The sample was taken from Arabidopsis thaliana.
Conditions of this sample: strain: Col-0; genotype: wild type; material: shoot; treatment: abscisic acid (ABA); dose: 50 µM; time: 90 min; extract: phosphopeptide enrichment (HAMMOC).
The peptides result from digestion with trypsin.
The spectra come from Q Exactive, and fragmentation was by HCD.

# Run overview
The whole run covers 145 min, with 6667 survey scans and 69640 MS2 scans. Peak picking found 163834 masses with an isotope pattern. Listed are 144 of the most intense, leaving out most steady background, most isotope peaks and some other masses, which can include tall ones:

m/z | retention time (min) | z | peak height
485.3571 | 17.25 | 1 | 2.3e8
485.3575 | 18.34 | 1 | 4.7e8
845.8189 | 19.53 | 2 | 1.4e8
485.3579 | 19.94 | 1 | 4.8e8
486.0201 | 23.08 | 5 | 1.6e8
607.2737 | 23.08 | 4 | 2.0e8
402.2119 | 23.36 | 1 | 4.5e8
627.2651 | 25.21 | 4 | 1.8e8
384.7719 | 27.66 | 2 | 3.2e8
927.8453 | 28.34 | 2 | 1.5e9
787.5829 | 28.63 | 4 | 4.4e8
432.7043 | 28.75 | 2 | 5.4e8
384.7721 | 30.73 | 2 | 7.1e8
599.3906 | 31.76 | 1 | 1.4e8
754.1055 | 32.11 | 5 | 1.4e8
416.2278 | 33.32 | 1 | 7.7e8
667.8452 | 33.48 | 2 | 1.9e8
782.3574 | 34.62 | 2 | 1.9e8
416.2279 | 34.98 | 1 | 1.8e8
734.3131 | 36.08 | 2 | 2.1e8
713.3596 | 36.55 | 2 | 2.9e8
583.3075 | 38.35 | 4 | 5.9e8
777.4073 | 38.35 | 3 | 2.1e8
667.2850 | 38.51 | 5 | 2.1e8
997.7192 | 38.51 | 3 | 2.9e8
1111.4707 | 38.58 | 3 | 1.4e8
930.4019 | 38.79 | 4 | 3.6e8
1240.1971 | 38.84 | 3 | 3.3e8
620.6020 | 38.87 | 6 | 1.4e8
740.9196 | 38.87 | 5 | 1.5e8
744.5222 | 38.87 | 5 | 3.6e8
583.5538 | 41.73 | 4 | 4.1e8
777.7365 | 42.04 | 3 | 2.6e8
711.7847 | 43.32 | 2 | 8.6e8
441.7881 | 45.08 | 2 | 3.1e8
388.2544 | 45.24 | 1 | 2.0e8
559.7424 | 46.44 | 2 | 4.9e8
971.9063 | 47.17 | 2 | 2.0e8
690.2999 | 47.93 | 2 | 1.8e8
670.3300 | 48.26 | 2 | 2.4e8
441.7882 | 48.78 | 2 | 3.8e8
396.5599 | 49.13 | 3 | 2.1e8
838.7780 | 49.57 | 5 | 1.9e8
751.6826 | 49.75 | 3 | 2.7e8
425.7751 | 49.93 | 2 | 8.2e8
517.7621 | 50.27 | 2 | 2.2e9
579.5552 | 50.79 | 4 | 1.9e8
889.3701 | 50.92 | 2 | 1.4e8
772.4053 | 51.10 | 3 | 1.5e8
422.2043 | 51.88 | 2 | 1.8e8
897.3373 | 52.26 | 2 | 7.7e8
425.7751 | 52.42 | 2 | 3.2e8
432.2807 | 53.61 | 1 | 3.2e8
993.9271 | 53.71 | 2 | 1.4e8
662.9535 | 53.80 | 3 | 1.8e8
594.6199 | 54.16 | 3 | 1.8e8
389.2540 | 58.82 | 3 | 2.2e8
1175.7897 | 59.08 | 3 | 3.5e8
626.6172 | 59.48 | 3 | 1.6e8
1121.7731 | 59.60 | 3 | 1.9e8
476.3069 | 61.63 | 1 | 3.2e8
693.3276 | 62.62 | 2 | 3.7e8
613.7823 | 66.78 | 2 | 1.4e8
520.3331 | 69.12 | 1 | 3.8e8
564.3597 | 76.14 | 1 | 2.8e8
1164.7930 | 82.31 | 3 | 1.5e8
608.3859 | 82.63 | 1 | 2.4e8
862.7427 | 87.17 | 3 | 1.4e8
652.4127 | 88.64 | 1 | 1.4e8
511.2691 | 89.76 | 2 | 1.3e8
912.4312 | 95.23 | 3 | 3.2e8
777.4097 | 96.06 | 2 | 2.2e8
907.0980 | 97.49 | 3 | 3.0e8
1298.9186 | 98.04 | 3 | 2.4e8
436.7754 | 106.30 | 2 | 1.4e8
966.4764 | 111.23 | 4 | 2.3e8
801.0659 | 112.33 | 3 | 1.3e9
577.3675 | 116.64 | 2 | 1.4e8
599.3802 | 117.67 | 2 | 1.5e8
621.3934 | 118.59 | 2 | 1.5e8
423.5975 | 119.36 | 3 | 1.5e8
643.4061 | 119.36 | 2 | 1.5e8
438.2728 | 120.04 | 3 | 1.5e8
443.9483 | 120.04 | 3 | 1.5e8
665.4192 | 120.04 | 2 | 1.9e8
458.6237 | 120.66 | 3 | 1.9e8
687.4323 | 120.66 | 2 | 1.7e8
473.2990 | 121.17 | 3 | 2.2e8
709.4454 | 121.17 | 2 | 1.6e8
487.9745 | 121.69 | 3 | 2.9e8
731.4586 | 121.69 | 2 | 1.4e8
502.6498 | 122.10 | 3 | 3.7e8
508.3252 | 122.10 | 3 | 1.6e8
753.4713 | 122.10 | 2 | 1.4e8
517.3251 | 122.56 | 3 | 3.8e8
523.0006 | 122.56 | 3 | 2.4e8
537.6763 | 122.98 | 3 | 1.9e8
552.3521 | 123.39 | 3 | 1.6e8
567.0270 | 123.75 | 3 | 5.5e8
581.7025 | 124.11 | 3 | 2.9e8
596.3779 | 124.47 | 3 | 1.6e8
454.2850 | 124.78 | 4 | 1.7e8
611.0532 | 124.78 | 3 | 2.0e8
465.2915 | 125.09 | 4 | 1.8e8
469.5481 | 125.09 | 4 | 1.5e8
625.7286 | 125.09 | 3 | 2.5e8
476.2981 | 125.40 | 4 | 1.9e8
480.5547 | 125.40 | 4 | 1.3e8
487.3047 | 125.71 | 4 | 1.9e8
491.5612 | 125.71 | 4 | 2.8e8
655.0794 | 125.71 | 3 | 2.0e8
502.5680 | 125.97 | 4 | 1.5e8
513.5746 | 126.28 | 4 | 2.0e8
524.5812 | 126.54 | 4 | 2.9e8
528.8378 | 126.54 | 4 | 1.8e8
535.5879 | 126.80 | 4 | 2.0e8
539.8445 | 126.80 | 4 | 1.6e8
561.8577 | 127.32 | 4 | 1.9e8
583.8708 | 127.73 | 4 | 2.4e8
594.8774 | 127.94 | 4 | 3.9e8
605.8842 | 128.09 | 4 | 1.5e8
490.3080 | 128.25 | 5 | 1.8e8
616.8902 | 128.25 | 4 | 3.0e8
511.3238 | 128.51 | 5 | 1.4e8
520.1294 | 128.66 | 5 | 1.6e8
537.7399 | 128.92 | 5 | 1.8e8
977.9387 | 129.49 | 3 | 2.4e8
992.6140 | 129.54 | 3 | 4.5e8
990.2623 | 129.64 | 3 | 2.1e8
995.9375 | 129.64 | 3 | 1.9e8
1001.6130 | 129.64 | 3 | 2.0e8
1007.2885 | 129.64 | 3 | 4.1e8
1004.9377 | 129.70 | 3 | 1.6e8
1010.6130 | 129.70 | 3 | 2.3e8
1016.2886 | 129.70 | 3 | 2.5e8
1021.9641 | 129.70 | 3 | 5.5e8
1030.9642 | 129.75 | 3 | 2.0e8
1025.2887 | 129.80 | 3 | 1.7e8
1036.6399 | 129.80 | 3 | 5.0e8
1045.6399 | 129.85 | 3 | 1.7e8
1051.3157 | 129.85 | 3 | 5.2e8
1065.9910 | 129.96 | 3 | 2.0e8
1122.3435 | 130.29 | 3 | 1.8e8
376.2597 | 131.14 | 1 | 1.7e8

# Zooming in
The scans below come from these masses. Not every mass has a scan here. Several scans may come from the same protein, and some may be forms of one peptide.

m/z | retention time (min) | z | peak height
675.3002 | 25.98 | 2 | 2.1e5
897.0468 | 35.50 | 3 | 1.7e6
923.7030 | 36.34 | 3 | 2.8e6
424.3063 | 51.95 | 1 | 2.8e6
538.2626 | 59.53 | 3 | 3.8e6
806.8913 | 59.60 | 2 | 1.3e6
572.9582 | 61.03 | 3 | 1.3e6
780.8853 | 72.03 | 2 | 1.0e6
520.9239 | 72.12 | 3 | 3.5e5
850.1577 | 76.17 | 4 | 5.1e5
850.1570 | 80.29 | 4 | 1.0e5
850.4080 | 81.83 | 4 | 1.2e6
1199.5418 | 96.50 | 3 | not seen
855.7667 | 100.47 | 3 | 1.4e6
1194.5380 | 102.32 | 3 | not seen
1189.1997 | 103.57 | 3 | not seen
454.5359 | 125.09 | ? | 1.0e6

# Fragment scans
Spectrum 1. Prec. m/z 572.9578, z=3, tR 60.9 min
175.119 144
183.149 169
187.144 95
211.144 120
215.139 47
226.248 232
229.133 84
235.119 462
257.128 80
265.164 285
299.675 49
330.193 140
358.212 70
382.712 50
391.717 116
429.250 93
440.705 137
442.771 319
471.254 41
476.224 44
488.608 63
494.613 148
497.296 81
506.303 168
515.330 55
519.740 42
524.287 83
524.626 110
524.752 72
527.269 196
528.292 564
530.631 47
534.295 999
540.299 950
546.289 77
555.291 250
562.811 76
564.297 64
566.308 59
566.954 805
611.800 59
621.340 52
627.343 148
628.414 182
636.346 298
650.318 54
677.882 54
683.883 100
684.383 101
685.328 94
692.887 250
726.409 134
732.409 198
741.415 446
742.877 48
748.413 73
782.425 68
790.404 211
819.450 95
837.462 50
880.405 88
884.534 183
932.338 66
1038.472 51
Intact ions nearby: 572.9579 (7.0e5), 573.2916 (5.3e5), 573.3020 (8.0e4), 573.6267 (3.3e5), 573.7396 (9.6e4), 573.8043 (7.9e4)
Peak labels:
ion	m/z
p-H3PO4+++	540.299
p-H2O+++	566.954
b2	235.119
y14-H3PO4++	741.415
y12-H3PO4++	636.346
y4++	265.164
y13-H3PO4++	692.887
y14++	790.404
y14+++	527.269
PL-CO internal	183.149
y1	175.119
b3-H2O	330.193
y7++	440.705
PL internal	211.144
y7-H3PO4++	391.717
b8-H2O	819.450
y12++	685.328
PLFA internal	429.250
y7	880.405
y11-H3PO4++	562.811
b7-H2O	748.413
PLF internal	358.212
y7-H3PO4	782.425
b5	566.308
y11++	611.800
y9	1038.472
b8	837.462
y5-H3PO4++	299.675
y8++	476.224
y9++	519.740
Assignment: HPLFAISAPSS(+79.97)PTRR 0.90; alternatively HPLFAISAPS(+79.97)SPTRR 0.05
Positional isomers that this scan does not fully resolve.
Source protein: BES1/BZR1 homolog protein 2 (BEH2, Q94A43)

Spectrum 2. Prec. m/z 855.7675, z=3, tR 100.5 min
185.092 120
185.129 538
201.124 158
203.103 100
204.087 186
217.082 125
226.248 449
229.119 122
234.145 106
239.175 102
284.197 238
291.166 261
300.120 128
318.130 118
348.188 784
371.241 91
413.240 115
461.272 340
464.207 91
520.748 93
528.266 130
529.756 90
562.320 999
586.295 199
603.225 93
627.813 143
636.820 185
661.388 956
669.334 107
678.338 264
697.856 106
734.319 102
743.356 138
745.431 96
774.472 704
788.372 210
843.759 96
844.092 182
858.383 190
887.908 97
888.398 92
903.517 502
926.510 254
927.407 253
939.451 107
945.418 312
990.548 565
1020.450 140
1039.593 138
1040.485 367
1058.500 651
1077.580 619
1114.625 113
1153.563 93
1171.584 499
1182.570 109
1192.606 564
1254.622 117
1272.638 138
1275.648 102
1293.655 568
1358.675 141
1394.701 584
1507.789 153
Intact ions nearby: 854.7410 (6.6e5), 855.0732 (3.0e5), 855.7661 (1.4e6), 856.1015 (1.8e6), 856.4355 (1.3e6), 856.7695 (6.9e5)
Peak labels:
ion	m/z
y6	562.320
y7	661.388
y4	348.188
y8	774.472
b10	1058.500
y11	1077.580
y14	1394.701
y13	1293.655
y10	990.548
y12	1192.606
b2	185.129
y9	903.517
b11	1171.584
b10-H2O	1040.485
y5	461.272
b9	945.418
y3	291.166
b9-H2O	927.407
b3	284.197
b8	858.383
SL internal	201.124
y15	1507.789
b7	743.356
b12	1272.638
b5	528.266
TTD-H2O internal	300.120
TD internal	217.082
VE internal	229.119
TT-H2O internal	185.092
TTD internal	318.130
b12-H2O	1254.622
b4	413.240
y23-NH3++	1182.570
y2	234.145
y14++	697.856
y13-H2O	1275.648
TT internal	203.103
Assignment: LAVEDSQDSLLTTDSSEIVTLGGSK 0.99
Source protein: Lipoamide acyltransferase component of branched-chain alpha-keto acid dehydrogenase complex, mitochondrial (BCE2, Q9M7Z1)

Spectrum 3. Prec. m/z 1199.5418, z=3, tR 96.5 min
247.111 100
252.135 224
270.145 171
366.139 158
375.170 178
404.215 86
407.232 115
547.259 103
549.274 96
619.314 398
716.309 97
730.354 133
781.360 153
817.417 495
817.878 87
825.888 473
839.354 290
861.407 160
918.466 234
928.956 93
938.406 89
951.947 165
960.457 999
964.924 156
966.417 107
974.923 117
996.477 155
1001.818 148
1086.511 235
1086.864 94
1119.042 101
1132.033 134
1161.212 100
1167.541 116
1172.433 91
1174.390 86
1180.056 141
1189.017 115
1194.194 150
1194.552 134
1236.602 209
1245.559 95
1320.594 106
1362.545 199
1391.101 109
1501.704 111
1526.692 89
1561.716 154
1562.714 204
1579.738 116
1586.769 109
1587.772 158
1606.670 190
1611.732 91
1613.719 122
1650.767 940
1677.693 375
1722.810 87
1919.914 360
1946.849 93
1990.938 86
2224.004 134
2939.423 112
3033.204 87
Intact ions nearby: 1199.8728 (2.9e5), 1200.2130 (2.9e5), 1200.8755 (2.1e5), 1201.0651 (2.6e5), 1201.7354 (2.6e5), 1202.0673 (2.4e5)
Peak labels:
ion	m/z
y18++	960.457
y15	1650.767
y7	817.417
y15++	825.888
y5	619.314
b15	1677.693
y18	1919.914
b15++	839.354
y8	918.466
APT-H2O internal	252.135
y11	1236.602
y30-H3PO4++	1562.714
b12	1362.545
b14	1606.670
b3	375.170
APT internal	270.145
y18-NH3++	951.947
y16++	861.407
y15-CH4SO 13C	1587.772
b18-H2O++	964.924
b22-H3PO4++	1132.033
b15-H3PO4	1579.738
y3	407.232
y15-CH4SO	1586.769
b5	547.259
b2	247.111
b18	1946.849
y30++	1611.732
b17++	938.406
y19	1990.938
Assignment: M(+15.99)VQTAS(+79.97)SFKGDNPFAPTAPSTENGFTPTPDM(+15.99)LK 0.45; alternatively M(+15.99)VQTASS(+79.97)FKGDNPFAPTAPSTENGFTPTPDM(+15.99)LK 0.40
Positional isomers that this scan does not fully resolve.
Source protein: Outer envelope protein 61 (OEP61, B7ZWR6)

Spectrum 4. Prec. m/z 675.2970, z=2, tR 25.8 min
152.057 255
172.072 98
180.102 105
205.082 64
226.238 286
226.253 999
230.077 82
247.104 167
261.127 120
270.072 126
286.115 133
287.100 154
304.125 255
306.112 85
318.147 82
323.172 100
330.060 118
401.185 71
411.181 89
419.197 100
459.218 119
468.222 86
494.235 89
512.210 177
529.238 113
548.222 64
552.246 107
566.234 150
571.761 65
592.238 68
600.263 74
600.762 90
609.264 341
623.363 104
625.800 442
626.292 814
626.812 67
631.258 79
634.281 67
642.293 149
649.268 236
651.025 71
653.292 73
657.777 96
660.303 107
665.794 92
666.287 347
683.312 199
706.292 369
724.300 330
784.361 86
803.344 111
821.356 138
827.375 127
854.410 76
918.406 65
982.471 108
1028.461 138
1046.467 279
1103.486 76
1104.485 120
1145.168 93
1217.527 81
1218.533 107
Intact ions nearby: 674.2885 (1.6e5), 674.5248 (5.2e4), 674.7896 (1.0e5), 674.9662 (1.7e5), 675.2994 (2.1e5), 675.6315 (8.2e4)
Peak labels:
ion	m/z
y6	626.292
b7-H2O	706.292
p-H2O++	666.287
y6-NH3	609.264
b7	724.300
b10	1046.467
y3	304.125
b6-H2O	649.268
y7	683.312
y5-NH3	512.210
y2	247.104
y3-NH3	287.100
b5	566.234
b10-H2O	1028.461
b8	821.356
y3-H2O	286.115
b2	261.127
y5	529.238
b8-H2O	803.344
b10-CH4SO	982.471
b12 13C	1218.533
b7-CH4SO	660.303
PPQ internal	323.172
b4	419.197
GN internal	172.072
PPQGN internal	494.235
y8	784.361
M(+15.99)GT internal	306.112
y2-NH3	230.077
b3	318.147
b12	1217.527
b11	1103.486
b9-CH4SO	854.410
b4-H2O	401.185
b9	918.406
b5-H2O	548.222
Assignment: LM(+15.99)GTM(+15.99)TGPPQGNN 0.99
Source protein: DUF21 domain-containing protein At4g14230 (CBSDUF2, Q4V3C7)

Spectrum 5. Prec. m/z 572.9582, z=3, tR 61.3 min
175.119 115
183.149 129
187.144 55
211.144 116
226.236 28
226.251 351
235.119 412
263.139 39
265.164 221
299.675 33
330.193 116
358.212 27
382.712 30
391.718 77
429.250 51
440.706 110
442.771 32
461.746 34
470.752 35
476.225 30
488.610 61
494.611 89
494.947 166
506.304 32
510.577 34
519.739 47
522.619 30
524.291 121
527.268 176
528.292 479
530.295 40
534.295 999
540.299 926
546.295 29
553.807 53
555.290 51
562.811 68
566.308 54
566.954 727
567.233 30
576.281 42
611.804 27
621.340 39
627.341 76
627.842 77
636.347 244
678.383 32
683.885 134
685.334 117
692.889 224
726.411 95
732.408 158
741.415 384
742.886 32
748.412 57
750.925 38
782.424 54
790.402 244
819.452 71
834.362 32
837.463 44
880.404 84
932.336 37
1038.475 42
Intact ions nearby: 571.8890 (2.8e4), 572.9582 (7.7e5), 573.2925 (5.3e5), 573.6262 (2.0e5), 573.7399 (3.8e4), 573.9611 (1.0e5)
The same precursor as scan 1 and at about the same time. Shared peaks include scan 1's y7++, y8++, y9, y9++, y11++, y12++, y14++ and y14+++.
Peak labels:
ion	m/z
p-H3PO4+++	540.299
p-H2O+++	566.954
b2	235.119
y14-H3PO4++	741.415
y12-H3PO4++	636.347
y14++	790.402
y13-H3PO4++	692.889
y4++	265.164
y14+++	527.268
PL-CO internal	183.149
y12++	685.334
PL internal	211.144
b3-H2O	330.193
y1	175.119
y7++	440.706
y7	880.404
y7-H3PO4++	391.718
b8-H2O	819.452
y11-H3PO4++	562.811
b7-H2O	748.412
y7-H3PO4	782.424
b5	566.308
PLFA internal	429.250
y9++	519.739
b8	837.463
y9	1038.475
y10++	576.281
y9-H3PO4++	470.752
y5-H3PO4++	299.675
y8++	476.225
PLF internal	358.212
y11++	611.804
Assignment: HPLFAISAPSS(+79.97)PTRR 0.95
Source protein: BES1/BZR1 homolog protein 2 (BEH2, Q94A43)

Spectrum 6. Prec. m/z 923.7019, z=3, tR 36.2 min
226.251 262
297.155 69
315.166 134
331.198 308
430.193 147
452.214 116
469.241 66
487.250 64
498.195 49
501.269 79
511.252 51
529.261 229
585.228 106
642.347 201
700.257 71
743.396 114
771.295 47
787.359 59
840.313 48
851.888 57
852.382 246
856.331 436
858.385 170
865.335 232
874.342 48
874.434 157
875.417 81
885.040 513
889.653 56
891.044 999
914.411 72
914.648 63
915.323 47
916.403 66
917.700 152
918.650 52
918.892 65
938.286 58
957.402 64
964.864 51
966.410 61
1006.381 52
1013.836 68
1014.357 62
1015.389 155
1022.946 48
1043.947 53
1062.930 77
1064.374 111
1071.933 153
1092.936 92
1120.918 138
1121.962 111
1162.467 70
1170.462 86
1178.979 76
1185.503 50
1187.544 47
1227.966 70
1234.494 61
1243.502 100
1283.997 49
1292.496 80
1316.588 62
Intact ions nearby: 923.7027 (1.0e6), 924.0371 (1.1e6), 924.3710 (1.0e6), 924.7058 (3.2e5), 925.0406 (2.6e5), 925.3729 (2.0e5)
Peak labels:
ion	m/z
p-H3PO4+++	891.044
y3	331.198
b5	529.261
b6	642.347
y18-H3PO4++	1015.389
y19-H3PO4++	1071.933
p-H2O+++	917.700
b4	430.193
y19++	1120.918
b3	315.166
b7	743.396
y18++	1064.374
y5	585.228
y22-H3PO4++	1243.502
b19++	1092.936
y20++	1170.462
y22++	1292.496
a5	501.269
y21-H3PO4++	1178.979
y6	700.257
y21++	1227.966
b3-H2O	297.155
y17++	1013.836
b16++	916.403
y5-H3PO4	487.250
b12	1316.588
b14++	787.359
y8	938.286
b15++	851.888
b19-H3PO4++	1043.947
b5-H2O	511.252
y17-H3PO4++	964.864
y22-NH3++	1283.997
y4	498.195
y8-H3PO4	840.313
y7	771.295
b11	1187.544
Assignment: GKEDVITGEEEEKEEES(+79.97)ADSS(+79.97)PSK 0.90
Source protein: hypothetical protein (AT9943_LOCUS2294, A0A7G2DYD9)

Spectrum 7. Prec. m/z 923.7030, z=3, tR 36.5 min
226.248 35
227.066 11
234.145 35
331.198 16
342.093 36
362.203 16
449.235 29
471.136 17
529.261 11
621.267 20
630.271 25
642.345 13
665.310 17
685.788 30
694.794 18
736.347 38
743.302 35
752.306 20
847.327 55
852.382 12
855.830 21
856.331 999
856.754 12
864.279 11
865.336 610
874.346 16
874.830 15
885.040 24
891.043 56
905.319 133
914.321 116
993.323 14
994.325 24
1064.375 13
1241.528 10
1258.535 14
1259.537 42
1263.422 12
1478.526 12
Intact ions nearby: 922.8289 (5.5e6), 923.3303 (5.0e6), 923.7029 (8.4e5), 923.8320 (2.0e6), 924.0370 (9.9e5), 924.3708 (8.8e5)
Peak labels:
ion	m/z
p-H3PO4+++	891.043
y2	234.145
y3	331.198
y18++	1064.375
b6	642.345
b5	529.261
Assignment: GKEDVITGEEEEKEEES(+79.97)ADSS(+79.97)PSK 0.20; alternatively GKEDVITGEEEEKEEESADS(+79.97)S(+79.97)PSK 0.15; alternatively GKEDVITGEEEEKEEES(+79.97)ADS(+79.97)SPSK 0.10; alternatively GKEDVIT(+79.97)GEEEEKEEESADSS(+79.97)PSK 0.05
Positional isomers that this scan does not fully resolve.
Source protein: hypothetical protein (AT9943_LOCUS2294, A0A7G2DYD9), if the peptide is right

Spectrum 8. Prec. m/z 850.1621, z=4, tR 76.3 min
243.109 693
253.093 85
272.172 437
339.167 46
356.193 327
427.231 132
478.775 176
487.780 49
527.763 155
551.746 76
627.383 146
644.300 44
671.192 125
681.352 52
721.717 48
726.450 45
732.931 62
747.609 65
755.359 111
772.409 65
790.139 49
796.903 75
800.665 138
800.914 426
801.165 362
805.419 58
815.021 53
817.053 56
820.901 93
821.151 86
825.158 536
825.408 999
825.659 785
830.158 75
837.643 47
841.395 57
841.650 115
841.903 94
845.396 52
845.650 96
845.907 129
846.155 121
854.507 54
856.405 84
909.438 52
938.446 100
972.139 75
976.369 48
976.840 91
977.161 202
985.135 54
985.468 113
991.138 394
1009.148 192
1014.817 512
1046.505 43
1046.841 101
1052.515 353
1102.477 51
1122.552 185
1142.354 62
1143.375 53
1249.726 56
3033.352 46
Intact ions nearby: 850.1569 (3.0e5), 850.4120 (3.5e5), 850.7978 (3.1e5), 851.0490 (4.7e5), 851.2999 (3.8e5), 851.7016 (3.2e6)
Peak labels:
ion	m/z
b2	243.109
y29+++	1014.817
y28+++	991.138
y30+++	1052.515
b3	356.193
y5	627.383
b4	427.231
p-NH3++++	845.907
p-NH3++++ 13C	846.155
y26+++	938.446
y27+++	972.139
y11	1249.726
y7	854.507
y25+++	909.438
b11	1102.477
b3-NH3	339.167
y6	726.450
Assignment: NQLAGTSNSNDQNNHGNGSHTGPQLQVPELLR 0.90
Source protein: hypothetical protein (AT9943_LOCUS2294, A0A7G2DYD9)

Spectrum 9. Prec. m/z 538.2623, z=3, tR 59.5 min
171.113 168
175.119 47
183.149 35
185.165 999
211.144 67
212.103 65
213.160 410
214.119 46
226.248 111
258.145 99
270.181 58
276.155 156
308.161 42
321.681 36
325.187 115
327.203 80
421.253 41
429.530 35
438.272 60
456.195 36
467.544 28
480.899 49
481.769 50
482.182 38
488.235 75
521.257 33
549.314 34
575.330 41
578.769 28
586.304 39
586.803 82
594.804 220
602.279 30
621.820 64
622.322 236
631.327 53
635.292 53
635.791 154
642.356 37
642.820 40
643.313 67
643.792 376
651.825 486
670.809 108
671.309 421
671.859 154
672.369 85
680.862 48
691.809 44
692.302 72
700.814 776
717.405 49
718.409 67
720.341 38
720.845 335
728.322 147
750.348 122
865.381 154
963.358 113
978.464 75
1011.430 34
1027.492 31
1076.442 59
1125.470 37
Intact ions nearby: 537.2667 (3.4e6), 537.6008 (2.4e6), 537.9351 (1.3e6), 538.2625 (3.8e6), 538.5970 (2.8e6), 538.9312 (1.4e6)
Peak labels:
ion	m/z
a2	185.165
y12++	700.814
y12-H3PO4++	651.825
b2	213.160
y11++	643.792
y11-H3PO4++	594.804
y2	276.155
y8-H3PO4	865.381
y7-H3PO4	728.322
y13++	750.348
NPL internal	325.187
y8	963.358
y2-H2O	258.145
b3	327.203
y4	488.235
y9-H3PO4	978.464
y12-NH3++	692.302
PL internal	211.144
NP internal	212.103
NPLL internal	438.272
y9	1076.442
VN internal	214.119
y12-H2O++	691.809
LLHG internal	421.253
y8++	482.182
y11+++	429.530
PL-CO internal	183.149
y5	602.279
y12+++	467.544
Assignment: LVNPLLHGS(+79.97)NPDEK 0.99
Source protein: U-box domain-containing protein 9 (PUB9, Q9SRT0)

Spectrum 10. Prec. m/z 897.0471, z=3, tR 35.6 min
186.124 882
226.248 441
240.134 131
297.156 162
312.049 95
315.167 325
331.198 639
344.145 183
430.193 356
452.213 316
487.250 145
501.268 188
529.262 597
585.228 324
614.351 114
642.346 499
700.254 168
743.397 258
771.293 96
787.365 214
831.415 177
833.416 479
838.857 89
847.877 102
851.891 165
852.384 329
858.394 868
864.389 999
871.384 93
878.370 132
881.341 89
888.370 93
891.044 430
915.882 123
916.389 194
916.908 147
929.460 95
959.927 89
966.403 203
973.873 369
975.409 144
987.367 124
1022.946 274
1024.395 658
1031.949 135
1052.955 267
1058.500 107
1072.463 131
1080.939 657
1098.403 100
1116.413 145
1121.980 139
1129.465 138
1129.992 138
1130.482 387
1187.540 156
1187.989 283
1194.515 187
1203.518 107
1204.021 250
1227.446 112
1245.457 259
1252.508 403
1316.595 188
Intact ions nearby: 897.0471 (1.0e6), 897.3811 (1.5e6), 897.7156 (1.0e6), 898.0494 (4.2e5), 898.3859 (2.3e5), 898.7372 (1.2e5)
Against scan 6, the neutral mass is about 79.96 Da lighter. Shared peaks include that scan's b11, b12, b14++, b15++, y3, y5, y6 and y7. Moved by the same mass, divided by the ion's charge: that scan's b19++ to 1052.955, y17++ to 973.873, y18++ to 1024.395, y19++ to 1080.939, y20++ to 1130.482.
Peak labels:
ion	m/z
p-H3PO4+++	864.389
b2	186.124
y18++	1024.395
y19++	1080.939
y3	331.198
b5	529.262
b6	642.346
p-H2O+++	891.044
y22++	1252.508
y20++	1130.482
y17++	973.873
b4	430.193
b3	315.167
y5	585.228
y21++	1187.989
b19++	1052.955
y11	1245.457
b7	743.397
y22-H3PO4++ 13C	1204.021
b14++	787.365
b12	1316.595
a5	501.268
EDV internal	344.145
y6	700.254
b15++	851.891
b3-H2O	297.156
b11	1187.540
y10	1116.413
y5-H3PO4	487.250
y18-H3PO4++	975.409
y19-H3PO4++	1031.949
y9	987.367
a6	614.351
y11-H2O	1227.446
y22-H3PO4++	1203.518
b10	1058.500
y10-H2O	1098.403
y7	771.293
b9	929.460
b17++	959.927
Assignment: GKEDVITGEEEEKEEESADSS(+79.97)PSK 0.80; alternatively GKEDVITGEEEEKEEESADS(+79.97)SPSK 0.15
Positional isomers that this scan does not fully resolve.
Source protein: hypothetical protein (AT9943_LOCUS2294, A0A7G2DYD9)

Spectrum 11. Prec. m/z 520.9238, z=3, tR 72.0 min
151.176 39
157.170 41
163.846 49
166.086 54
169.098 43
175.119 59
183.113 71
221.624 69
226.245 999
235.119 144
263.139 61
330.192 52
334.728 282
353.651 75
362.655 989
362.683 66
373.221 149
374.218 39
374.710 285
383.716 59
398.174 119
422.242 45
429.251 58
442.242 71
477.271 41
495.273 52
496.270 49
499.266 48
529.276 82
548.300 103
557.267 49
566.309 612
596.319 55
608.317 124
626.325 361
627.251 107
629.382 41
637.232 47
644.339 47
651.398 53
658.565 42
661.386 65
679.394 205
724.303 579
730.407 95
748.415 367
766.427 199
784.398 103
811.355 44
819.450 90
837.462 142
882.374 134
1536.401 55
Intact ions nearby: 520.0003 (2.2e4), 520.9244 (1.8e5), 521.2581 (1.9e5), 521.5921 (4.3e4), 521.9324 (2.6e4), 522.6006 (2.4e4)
Against scan 1, the neutral mass is about 156.10 Da lighter. Shared peaks include that scan's b2, b5, b8 and y1. Shifted by that mass, divided by the ion's charge: that scan's y7 to 724.303 (y6 here), y7++ to 362.655 (y6++ here), y8++ to 398.174 (y7++ here), y9 to 882.374 (y8 here).
Peak labels:
ion	m/z
y6++	362.655
b5	566.309
y6	724.303
b7-H2O	748.415
y6-H3PO4	626.325
b7-H2O++	374.710
b6	679.394
b7	766.427
y3	373.221
b2	235.119
b8	837.462
y8	882.374
y7++	398.174
y5	627.251
b5-H2O	548.300
y8-H3PO4	784.398
b8-H2O	819.450
y5-H3PO4	529.276
y6-H2O++	353.651
y4-H3PO4	442.242
y4-H3PO4++	221.624
b6-H2O	661.386
b7++	383.716
y1	175.119
PLFA internal	429.251
a6	651.398
b4	495.273
b3-H2O	330.192
AP internal	169.098
Assignment: HPLFAISAPSS(+79.97)PTR 0.95
Source protein: BES1/BZR1 homolog protein 2 (BEH2, Q94A43)

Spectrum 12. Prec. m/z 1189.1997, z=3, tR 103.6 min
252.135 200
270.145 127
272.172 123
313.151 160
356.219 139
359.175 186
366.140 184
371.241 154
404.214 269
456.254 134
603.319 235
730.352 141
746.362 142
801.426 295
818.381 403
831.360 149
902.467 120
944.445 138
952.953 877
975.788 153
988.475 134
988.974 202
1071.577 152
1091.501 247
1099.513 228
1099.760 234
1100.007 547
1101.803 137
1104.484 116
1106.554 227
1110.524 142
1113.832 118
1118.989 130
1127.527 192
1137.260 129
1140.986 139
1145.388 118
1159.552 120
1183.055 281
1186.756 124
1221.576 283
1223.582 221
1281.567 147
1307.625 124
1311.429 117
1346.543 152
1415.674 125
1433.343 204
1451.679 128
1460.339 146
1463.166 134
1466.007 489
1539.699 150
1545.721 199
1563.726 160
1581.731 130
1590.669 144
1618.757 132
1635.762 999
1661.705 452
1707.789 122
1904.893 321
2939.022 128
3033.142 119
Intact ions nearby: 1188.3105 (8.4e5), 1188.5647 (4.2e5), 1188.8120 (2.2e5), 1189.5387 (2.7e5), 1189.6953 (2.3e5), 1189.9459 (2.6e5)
Peak labels:
ion	m/z
y15	1635.762
y18++	952.953
b15	1661.705
y15++	818.381
y18	1904.893
y7	801.426
y11	1221.576
y5	603.319
y10	1106.554
y19++ 13C	988.974
APT-H2O internal	252.135
b3	359.175
b15-H3PO4	1563.726
b12	1346.543
b15++	831.360
b14	1590.669
y21++	1110.524
y18-NH3++	944.445
y19++	988.475
y15-NH3	1618.757
y13	1451.679
APT internal	270.145
y8	902.467
Assignment: MVQT(+79.97)ASSFKGDNPFAPTAPSTEN(+0.98)GFTPTPDMLK 0.90
Source protein: Outer envelope protein 61 (OEP61, B7ZWR6)

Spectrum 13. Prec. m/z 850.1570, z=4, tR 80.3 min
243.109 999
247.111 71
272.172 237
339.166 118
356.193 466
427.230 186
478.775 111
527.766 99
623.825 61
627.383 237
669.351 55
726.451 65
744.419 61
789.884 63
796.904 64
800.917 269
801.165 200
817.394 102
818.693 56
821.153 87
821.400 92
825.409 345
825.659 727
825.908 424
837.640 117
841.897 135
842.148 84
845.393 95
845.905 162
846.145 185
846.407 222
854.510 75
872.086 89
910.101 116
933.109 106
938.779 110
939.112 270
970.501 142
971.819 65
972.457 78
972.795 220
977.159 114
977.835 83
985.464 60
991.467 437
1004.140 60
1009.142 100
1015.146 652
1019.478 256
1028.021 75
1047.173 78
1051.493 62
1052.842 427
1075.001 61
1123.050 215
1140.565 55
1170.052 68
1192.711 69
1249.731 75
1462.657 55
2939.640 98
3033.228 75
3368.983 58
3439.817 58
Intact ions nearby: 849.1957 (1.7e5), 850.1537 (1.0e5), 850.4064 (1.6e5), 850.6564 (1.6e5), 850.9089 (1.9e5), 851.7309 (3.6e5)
Same precursor as scan 8, but 4 min later. Shared peaks include that scan's b2, b3, b4, y5, y6, y7 and y11.
Peak labels:
ion	m/z
b2	243.109
b3	356.193
y5	627.383
b4	427.230
p-NH3++++	845.905
y18++	970.501
b3-NH3	339.166
y7	854.510
y11	1249.731
y10	1192.711
y6	726.451
y13++	744.419
Assignment: NQLAGTSNSNDQNNHGNGSHTGPQLQVPELLR 0.90
Source protein: hypothetical protein (AT9943_LOCUS2294, A0A7G2DYD9)

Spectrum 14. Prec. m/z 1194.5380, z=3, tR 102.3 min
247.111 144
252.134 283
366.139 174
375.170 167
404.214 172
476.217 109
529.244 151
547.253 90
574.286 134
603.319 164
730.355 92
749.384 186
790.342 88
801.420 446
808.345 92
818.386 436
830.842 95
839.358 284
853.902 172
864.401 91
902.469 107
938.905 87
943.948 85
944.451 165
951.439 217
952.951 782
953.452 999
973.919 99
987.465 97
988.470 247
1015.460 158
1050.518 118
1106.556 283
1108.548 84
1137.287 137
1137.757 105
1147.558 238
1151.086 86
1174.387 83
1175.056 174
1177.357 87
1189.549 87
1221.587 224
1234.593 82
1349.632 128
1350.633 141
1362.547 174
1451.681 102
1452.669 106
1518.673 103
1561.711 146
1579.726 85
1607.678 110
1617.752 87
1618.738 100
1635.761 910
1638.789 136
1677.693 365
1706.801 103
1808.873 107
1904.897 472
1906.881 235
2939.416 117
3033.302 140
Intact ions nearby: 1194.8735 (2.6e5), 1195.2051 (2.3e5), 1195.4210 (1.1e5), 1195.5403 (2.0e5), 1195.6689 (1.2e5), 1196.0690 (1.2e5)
Against scan 12, the neutral mass is about 16.01 Da heavier. Shared peaks include scan 12's y10, y11, y13, y15, y15++, y18, y18++ and y19++. Shifted by that mass, divided by the ion's charge: that scan's b12 to 1362.547, b15 to 1677.693, b15++ to 839.358.
Peak labels:
ion	m/z
y18++ 13C	953.452
y15	1635.761
y18++	952.951
y18	1904.897
y7	801.420
y15++	818.386
b15	1677.693
b15++	839.358
y10	1106.556
y19++	988.470
y11	1221.587
b12	1362.547
y16++	853.902
b3	375.170
y18-NH3++	944.451
y5	603.319
b5-H2O	529.244
b2	247.111
y12	1350.633
b4	476.217
y8	902.469
y16	1706.801
y13	1451.681
y15-NH3	1618.738
b18++	973.919
b15-NH3++	830.842
b5	547.253
y15-H2O	1617.752
b23-H3PO4++	1189.549
y18-H2O++	943.948
b15-H3PO4	1579.726
Assignment: M(+15.99)VQTAS(+79.97)SFKGDNPFAPTAPSTEN(+0.98)GFTPTPDMLK 0.90
Source protein: Outer envelope protein 61 (OEP61, B7ZWR6)

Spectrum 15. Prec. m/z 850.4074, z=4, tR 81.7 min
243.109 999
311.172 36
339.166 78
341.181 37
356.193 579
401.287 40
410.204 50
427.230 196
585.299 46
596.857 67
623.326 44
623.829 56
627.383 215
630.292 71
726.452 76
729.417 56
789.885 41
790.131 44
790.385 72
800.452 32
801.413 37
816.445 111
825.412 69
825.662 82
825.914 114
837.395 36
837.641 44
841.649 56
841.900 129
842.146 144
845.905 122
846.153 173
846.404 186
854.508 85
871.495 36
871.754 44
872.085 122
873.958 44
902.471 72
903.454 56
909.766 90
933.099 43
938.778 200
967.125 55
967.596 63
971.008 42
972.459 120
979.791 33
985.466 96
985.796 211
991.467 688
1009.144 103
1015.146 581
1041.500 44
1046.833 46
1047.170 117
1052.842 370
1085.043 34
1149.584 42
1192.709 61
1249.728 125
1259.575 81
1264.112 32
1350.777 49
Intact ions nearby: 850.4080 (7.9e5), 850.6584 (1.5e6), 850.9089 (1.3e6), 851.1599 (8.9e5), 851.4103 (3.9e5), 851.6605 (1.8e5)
Compared with scan 8, the neutral mass is about 0.98 Da heavier. The peaks in common include that scan's b2, b3, b4, y5, y6, y7 and y11. Moved by the same mass, divided by the ion's charge: scan 8's y25+++ to 909.766, y26+++ to 938.778, y27+++ to 972.459, y28+++ to 991.467, y29+++ to 1015.146.
Peak labels:
ion	m/z
b2	243.109
y28+++	991.467
y29+++	1015.146
b3	356.193
y30+++	1052.842
y5	627.383
y26+++	938.778
b4	427.230
p-NH3++++ 13C	846.404
p-NH3++++	846.153
y11	1249.728
p-H2O++++	845.905
y24+++ 13C	872.085
y27+++	972.459
y15++	816.445
y25+++	909.766
y7	854.508
b3-NH3	339.166
y6	726.452
y30++++ 13C2	790.385
y17++	902.471
y10++	596.857
y8	967.596
y10	1192.709
b4-NH3	410.204
y12	1350.777
b6	585.299
y24+++	871.754
y30++++ 13C	790.131
y16++	873.958
y18++	971.008
y30++++	789.885
y3	401.287
y20++	1085.043
Assignment: NQLAGTSNSNDQNNHGN(+0.98)GSHTGPQLQVPELLR 0.98
Source protein: hypothetical protein (AT9943_LOCUS2294, A0A7G2DYD9)

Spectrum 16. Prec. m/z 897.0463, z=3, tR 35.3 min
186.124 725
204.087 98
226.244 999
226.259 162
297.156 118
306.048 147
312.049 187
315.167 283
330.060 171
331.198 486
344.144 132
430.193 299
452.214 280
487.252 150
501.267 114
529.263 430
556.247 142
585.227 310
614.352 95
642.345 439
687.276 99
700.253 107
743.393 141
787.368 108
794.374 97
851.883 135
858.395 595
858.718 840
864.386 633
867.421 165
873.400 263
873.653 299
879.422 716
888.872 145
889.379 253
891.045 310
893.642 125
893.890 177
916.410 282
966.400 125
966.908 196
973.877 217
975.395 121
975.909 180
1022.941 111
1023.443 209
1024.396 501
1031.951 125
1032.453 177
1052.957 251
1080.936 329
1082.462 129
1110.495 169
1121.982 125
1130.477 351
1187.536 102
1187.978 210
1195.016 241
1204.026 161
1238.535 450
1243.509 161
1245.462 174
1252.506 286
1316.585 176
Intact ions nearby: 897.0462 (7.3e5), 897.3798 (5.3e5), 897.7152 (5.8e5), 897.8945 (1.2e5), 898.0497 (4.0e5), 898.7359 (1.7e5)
Compared with scan 6, this peptide measures about 79.97 Da lighter. The peaks in common include scan 6's b11, b12, b14++, b15++, b16++, y3, y5 and y6. Moved by the same mass, divided by the ion's charge: scan 6's b19++ to 1052.957, y18++ to 1024.396, y19++ to 1080.936, y20++ to 1130.477, y21++ to 1187.978.
Peak labels:
ion	m/z
b2	186.124
p-H3PO4+++	864.386
y18++	1024.396
y3	331.198
b6	642.345
b5	529.263
y20++	1130.477
y19++	1080.936
p-H2O+++	891.045
y5	585.227
b4	430.193
y22++	1252.506
b3	315.167
b16++	916.410
b19++	1052.957
y17++	973.877
y21++	1187.978
y19-H3PO4++ 13C	1032.453
b12	1316.585
y11	1245.462
y22-H2O++	1243.509
y5-H3PO4	487.252
b7	743.393
b15++	851.883
EDV internal	344.144
y19-H3PO4++	1031.951
b3-H2O	297.156
a5	501.267
b14++	787.368
y6	700.253
b11	1187.536
y12++	687.276
a6	614.352
Assignment: GKEDVITGEEEEKEEESADSS(+79.97)PSK 0.80; alternatively GKEDVITGEEEEKEEESADS(+79.97)SPSK 0.15
Positional isomers that this scan does not fully resolve.
Source protein: hypothetical protein (AT9943_LOCUS2294, A0A7G2DYD9)

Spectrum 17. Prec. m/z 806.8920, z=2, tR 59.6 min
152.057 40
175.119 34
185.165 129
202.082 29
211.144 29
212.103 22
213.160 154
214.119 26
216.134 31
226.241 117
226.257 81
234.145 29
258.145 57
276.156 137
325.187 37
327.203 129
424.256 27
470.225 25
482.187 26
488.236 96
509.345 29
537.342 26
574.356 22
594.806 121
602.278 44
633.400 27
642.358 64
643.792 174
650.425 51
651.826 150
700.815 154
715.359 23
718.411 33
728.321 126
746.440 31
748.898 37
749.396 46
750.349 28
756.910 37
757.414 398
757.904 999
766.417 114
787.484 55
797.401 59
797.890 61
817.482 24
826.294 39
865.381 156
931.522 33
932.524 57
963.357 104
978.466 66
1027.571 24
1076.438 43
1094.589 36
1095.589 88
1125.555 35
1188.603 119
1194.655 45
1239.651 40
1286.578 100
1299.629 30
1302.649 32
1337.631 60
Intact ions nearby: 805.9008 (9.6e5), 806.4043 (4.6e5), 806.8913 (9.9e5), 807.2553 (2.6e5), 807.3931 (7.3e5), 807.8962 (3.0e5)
Same neutral mass as scan 9, in a different charge state and at about the same time. Shared peaks include that scan's y4, y5, y8, y8++, y9, y11++, y12++ and y13++.
Peak labels:
ion	m/z
p-H3PO4++	757.904
y11++	643.792
y8-H3PO4	865.381
y12++	700.815
b2	213.160
y12-H3PO4++	651.826
y2	276.156
b3	327.203
a2	185.165
y7-H3PO4	728.321
y11-H3PO4++	594.806
y11-H3PO4	1188.603
y8	963.357
y11	1286.578
y4	488.236
y9-H3PO4	978.466
p-H2O++	797.890
b12	1337.631
y2-H2O	258.145
b7	787.484
b6	650.425
y5	602.278
y9	1076.438
b12-H3PO4	1239.651
y7	826.294
NPL internal	325.187
b10	1125.555
y12-H3PO4	1302.649
PL internal	211.144
a5	509.345
y13++	750.349
b4	424.256
b6-NH3	633.400
b5	537.342
VN internal	214.119
y8++	482.187
y4-H2O	470.225
b10-H3PO4	1027.571
NP internal	212.103
Assignment: LVNPLLHGS(+79.97)NPDEK 0.99
Source protein: U-box domain-containing protein 9 (PUB9, Q9SRT0)

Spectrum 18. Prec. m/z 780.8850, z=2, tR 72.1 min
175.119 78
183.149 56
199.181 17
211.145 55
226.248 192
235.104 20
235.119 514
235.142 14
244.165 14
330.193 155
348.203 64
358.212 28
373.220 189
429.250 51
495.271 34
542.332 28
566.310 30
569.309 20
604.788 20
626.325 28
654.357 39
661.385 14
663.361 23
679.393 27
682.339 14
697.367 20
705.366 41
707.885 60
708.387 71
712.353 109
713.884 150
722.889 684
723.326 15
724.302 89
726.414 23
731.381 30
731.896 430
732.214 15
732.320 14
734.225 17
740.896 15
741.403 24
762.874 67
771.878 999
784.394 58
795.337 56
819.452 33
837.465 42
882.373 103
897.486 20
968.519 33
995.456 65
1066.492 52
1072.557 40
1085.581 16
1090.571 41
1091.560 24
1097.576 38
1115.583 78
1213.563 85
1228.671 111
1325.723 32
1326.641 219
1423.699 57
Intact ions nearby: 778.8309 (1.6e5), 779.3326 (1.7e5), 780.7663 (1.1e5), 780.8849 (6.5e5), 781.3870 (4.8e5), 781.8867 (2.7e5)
Same neutral mass as scan 11, in a different charge state and at about the same time. The peaks in common include that scan's b4, b5, b6, b8, y1, y3, y6 and y8.
Peak labels:
ion	m/z
p-H2O++	771.878
b2	235.119
p-H3PO4++	731.896
y12	1326.641
y3	373.220
b3-H2O	330.193
y12-H3PO4	1228.671
y13++	712.353
y8	882.373
y6	724.302
y11	1213.563
y11-H3PO4	1115.583
y1	175.119
y9	995.456
b3	348.203
y8-H3PO4	784.394
y13	1423.699
PL-CO internal	183.149
y7	795.337
PL internal	211.145
y10	1066.492
PLFA internal	429.250
b8	837.465
b11-H3PO4	1090.571
b4	495.271
b8-H2O	819.452
y10-H3PO4	968.519
y13-H3PO4	1325.723
b5	566.310
PLF internal	358.212
PLFAI internal	542.332
y6-H3PO4	626.325
b6	679.393
y13-H3PO4++	663.361
y7-H3PO4	697.367
y9-H3PO4	897.486
b6-H2O	661.385
Assignment: HPLFAISAPSS(+79.97)PTR 0.85; alternatively HPLFAISAPS(+79.97)SPTR 0.15
Positional isomers that this scan does not fully resolve.
Source protein: BES1/BZR1 homolog protein 2 (BEH2, Q94A43)

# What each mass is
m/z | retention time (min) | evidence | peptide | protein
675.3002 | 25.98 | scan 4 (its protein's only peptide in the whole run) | LM(+15.99)GTM(+15.99)TGPPQGNN | CBSDUF2 (rests on one peptide)
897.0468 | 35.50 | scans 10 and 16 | GKEDVITGEEEEKEEESADSS(+79.97)PSK (site uncertain) | hypothetical protein (A0A7G2DYD9)
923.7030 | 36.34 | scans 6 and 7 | GKEDVITGEEEEKEEES(+79.97)ADSS(+79.97)PSK | hypothetical protein (A0A7G2DYD9)
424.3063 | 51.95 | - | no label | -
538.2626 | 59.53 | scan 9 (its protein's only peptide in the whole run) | LVNPLLHGS(+79.97)NPDEK | PUB9 (rests on one peptide)
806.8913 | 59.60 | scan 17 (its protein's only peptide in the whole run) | LVNPLLHGS(+79.97)NPDEK | PUB9 (rests on one peptide)
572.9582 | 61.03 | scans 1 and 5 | HPLFAISAPSS(+79.97)PTRR | BEH2
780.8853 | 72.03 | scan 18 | HPLFAISAPSS(+79.97)PTR (site uncertain) | BEH2
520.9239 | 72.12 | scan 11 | HPLFAISAPSS(+79.97)PTR | BEH2
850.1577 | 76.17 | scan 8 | NQLAGTSNSNDQNNHGNGSHTGPQLQVPELLR | hypothetical protein (A0A7G2DYD9)
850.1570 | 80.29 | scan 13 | NQLAGTSNSNDQNNHGNGSHTGPQLQVPELLR | hypothetical protein (A0A7G2DYD9)
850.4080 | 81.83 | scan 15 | NQLAGTSNSNDQNNHGN(+0.98)GSHTGPQLQVPELLR | hypothetical protein (A0A7G2DYD9)
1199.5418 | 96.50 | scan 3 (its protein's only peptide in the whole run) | M(+15.99)VQTAS(+79.97)SFKGDNPFAPTAPSTENGFTPTPDM(+15.99)LK (site uncertain) | OEP61 (rests on one peptide)
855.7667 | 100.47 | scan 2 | LAVEDSQDSLLTTDSSEIVTLGGSK | BCE2
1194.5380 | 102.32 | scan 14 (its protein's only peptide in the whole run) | M(+15.99)VQTAS(+79.97)SFKGDNPFAPTAPSTEN(+0.98)GFTPTPDMLK | OEP61 (rests on one peptide)
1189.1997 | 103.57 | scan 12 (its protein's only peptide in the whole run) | MVQT(+79.97)ASSFKGDNPFAPTAPSTEN(+0.98)GFTPTPDMLK | OEP61 (rests on one peptide)
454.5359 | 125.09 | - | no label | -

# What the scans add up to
- Scans 1, 5, 11 and 18: 2 peptides of BES1/BZR1 homolog protein 2 (BEH2, Q94A43). These scans cover residues 202-216 of its 318 residues.
- Scans 6, 8, 10, 13, 15 and 16: 2 peptides of hypothetical protein (AT9943_LOCUS2294, A0A7G2DYD9). These scans cover residues 55-78 and 161-192 of its 200 residues. Scan 7 may belong here too.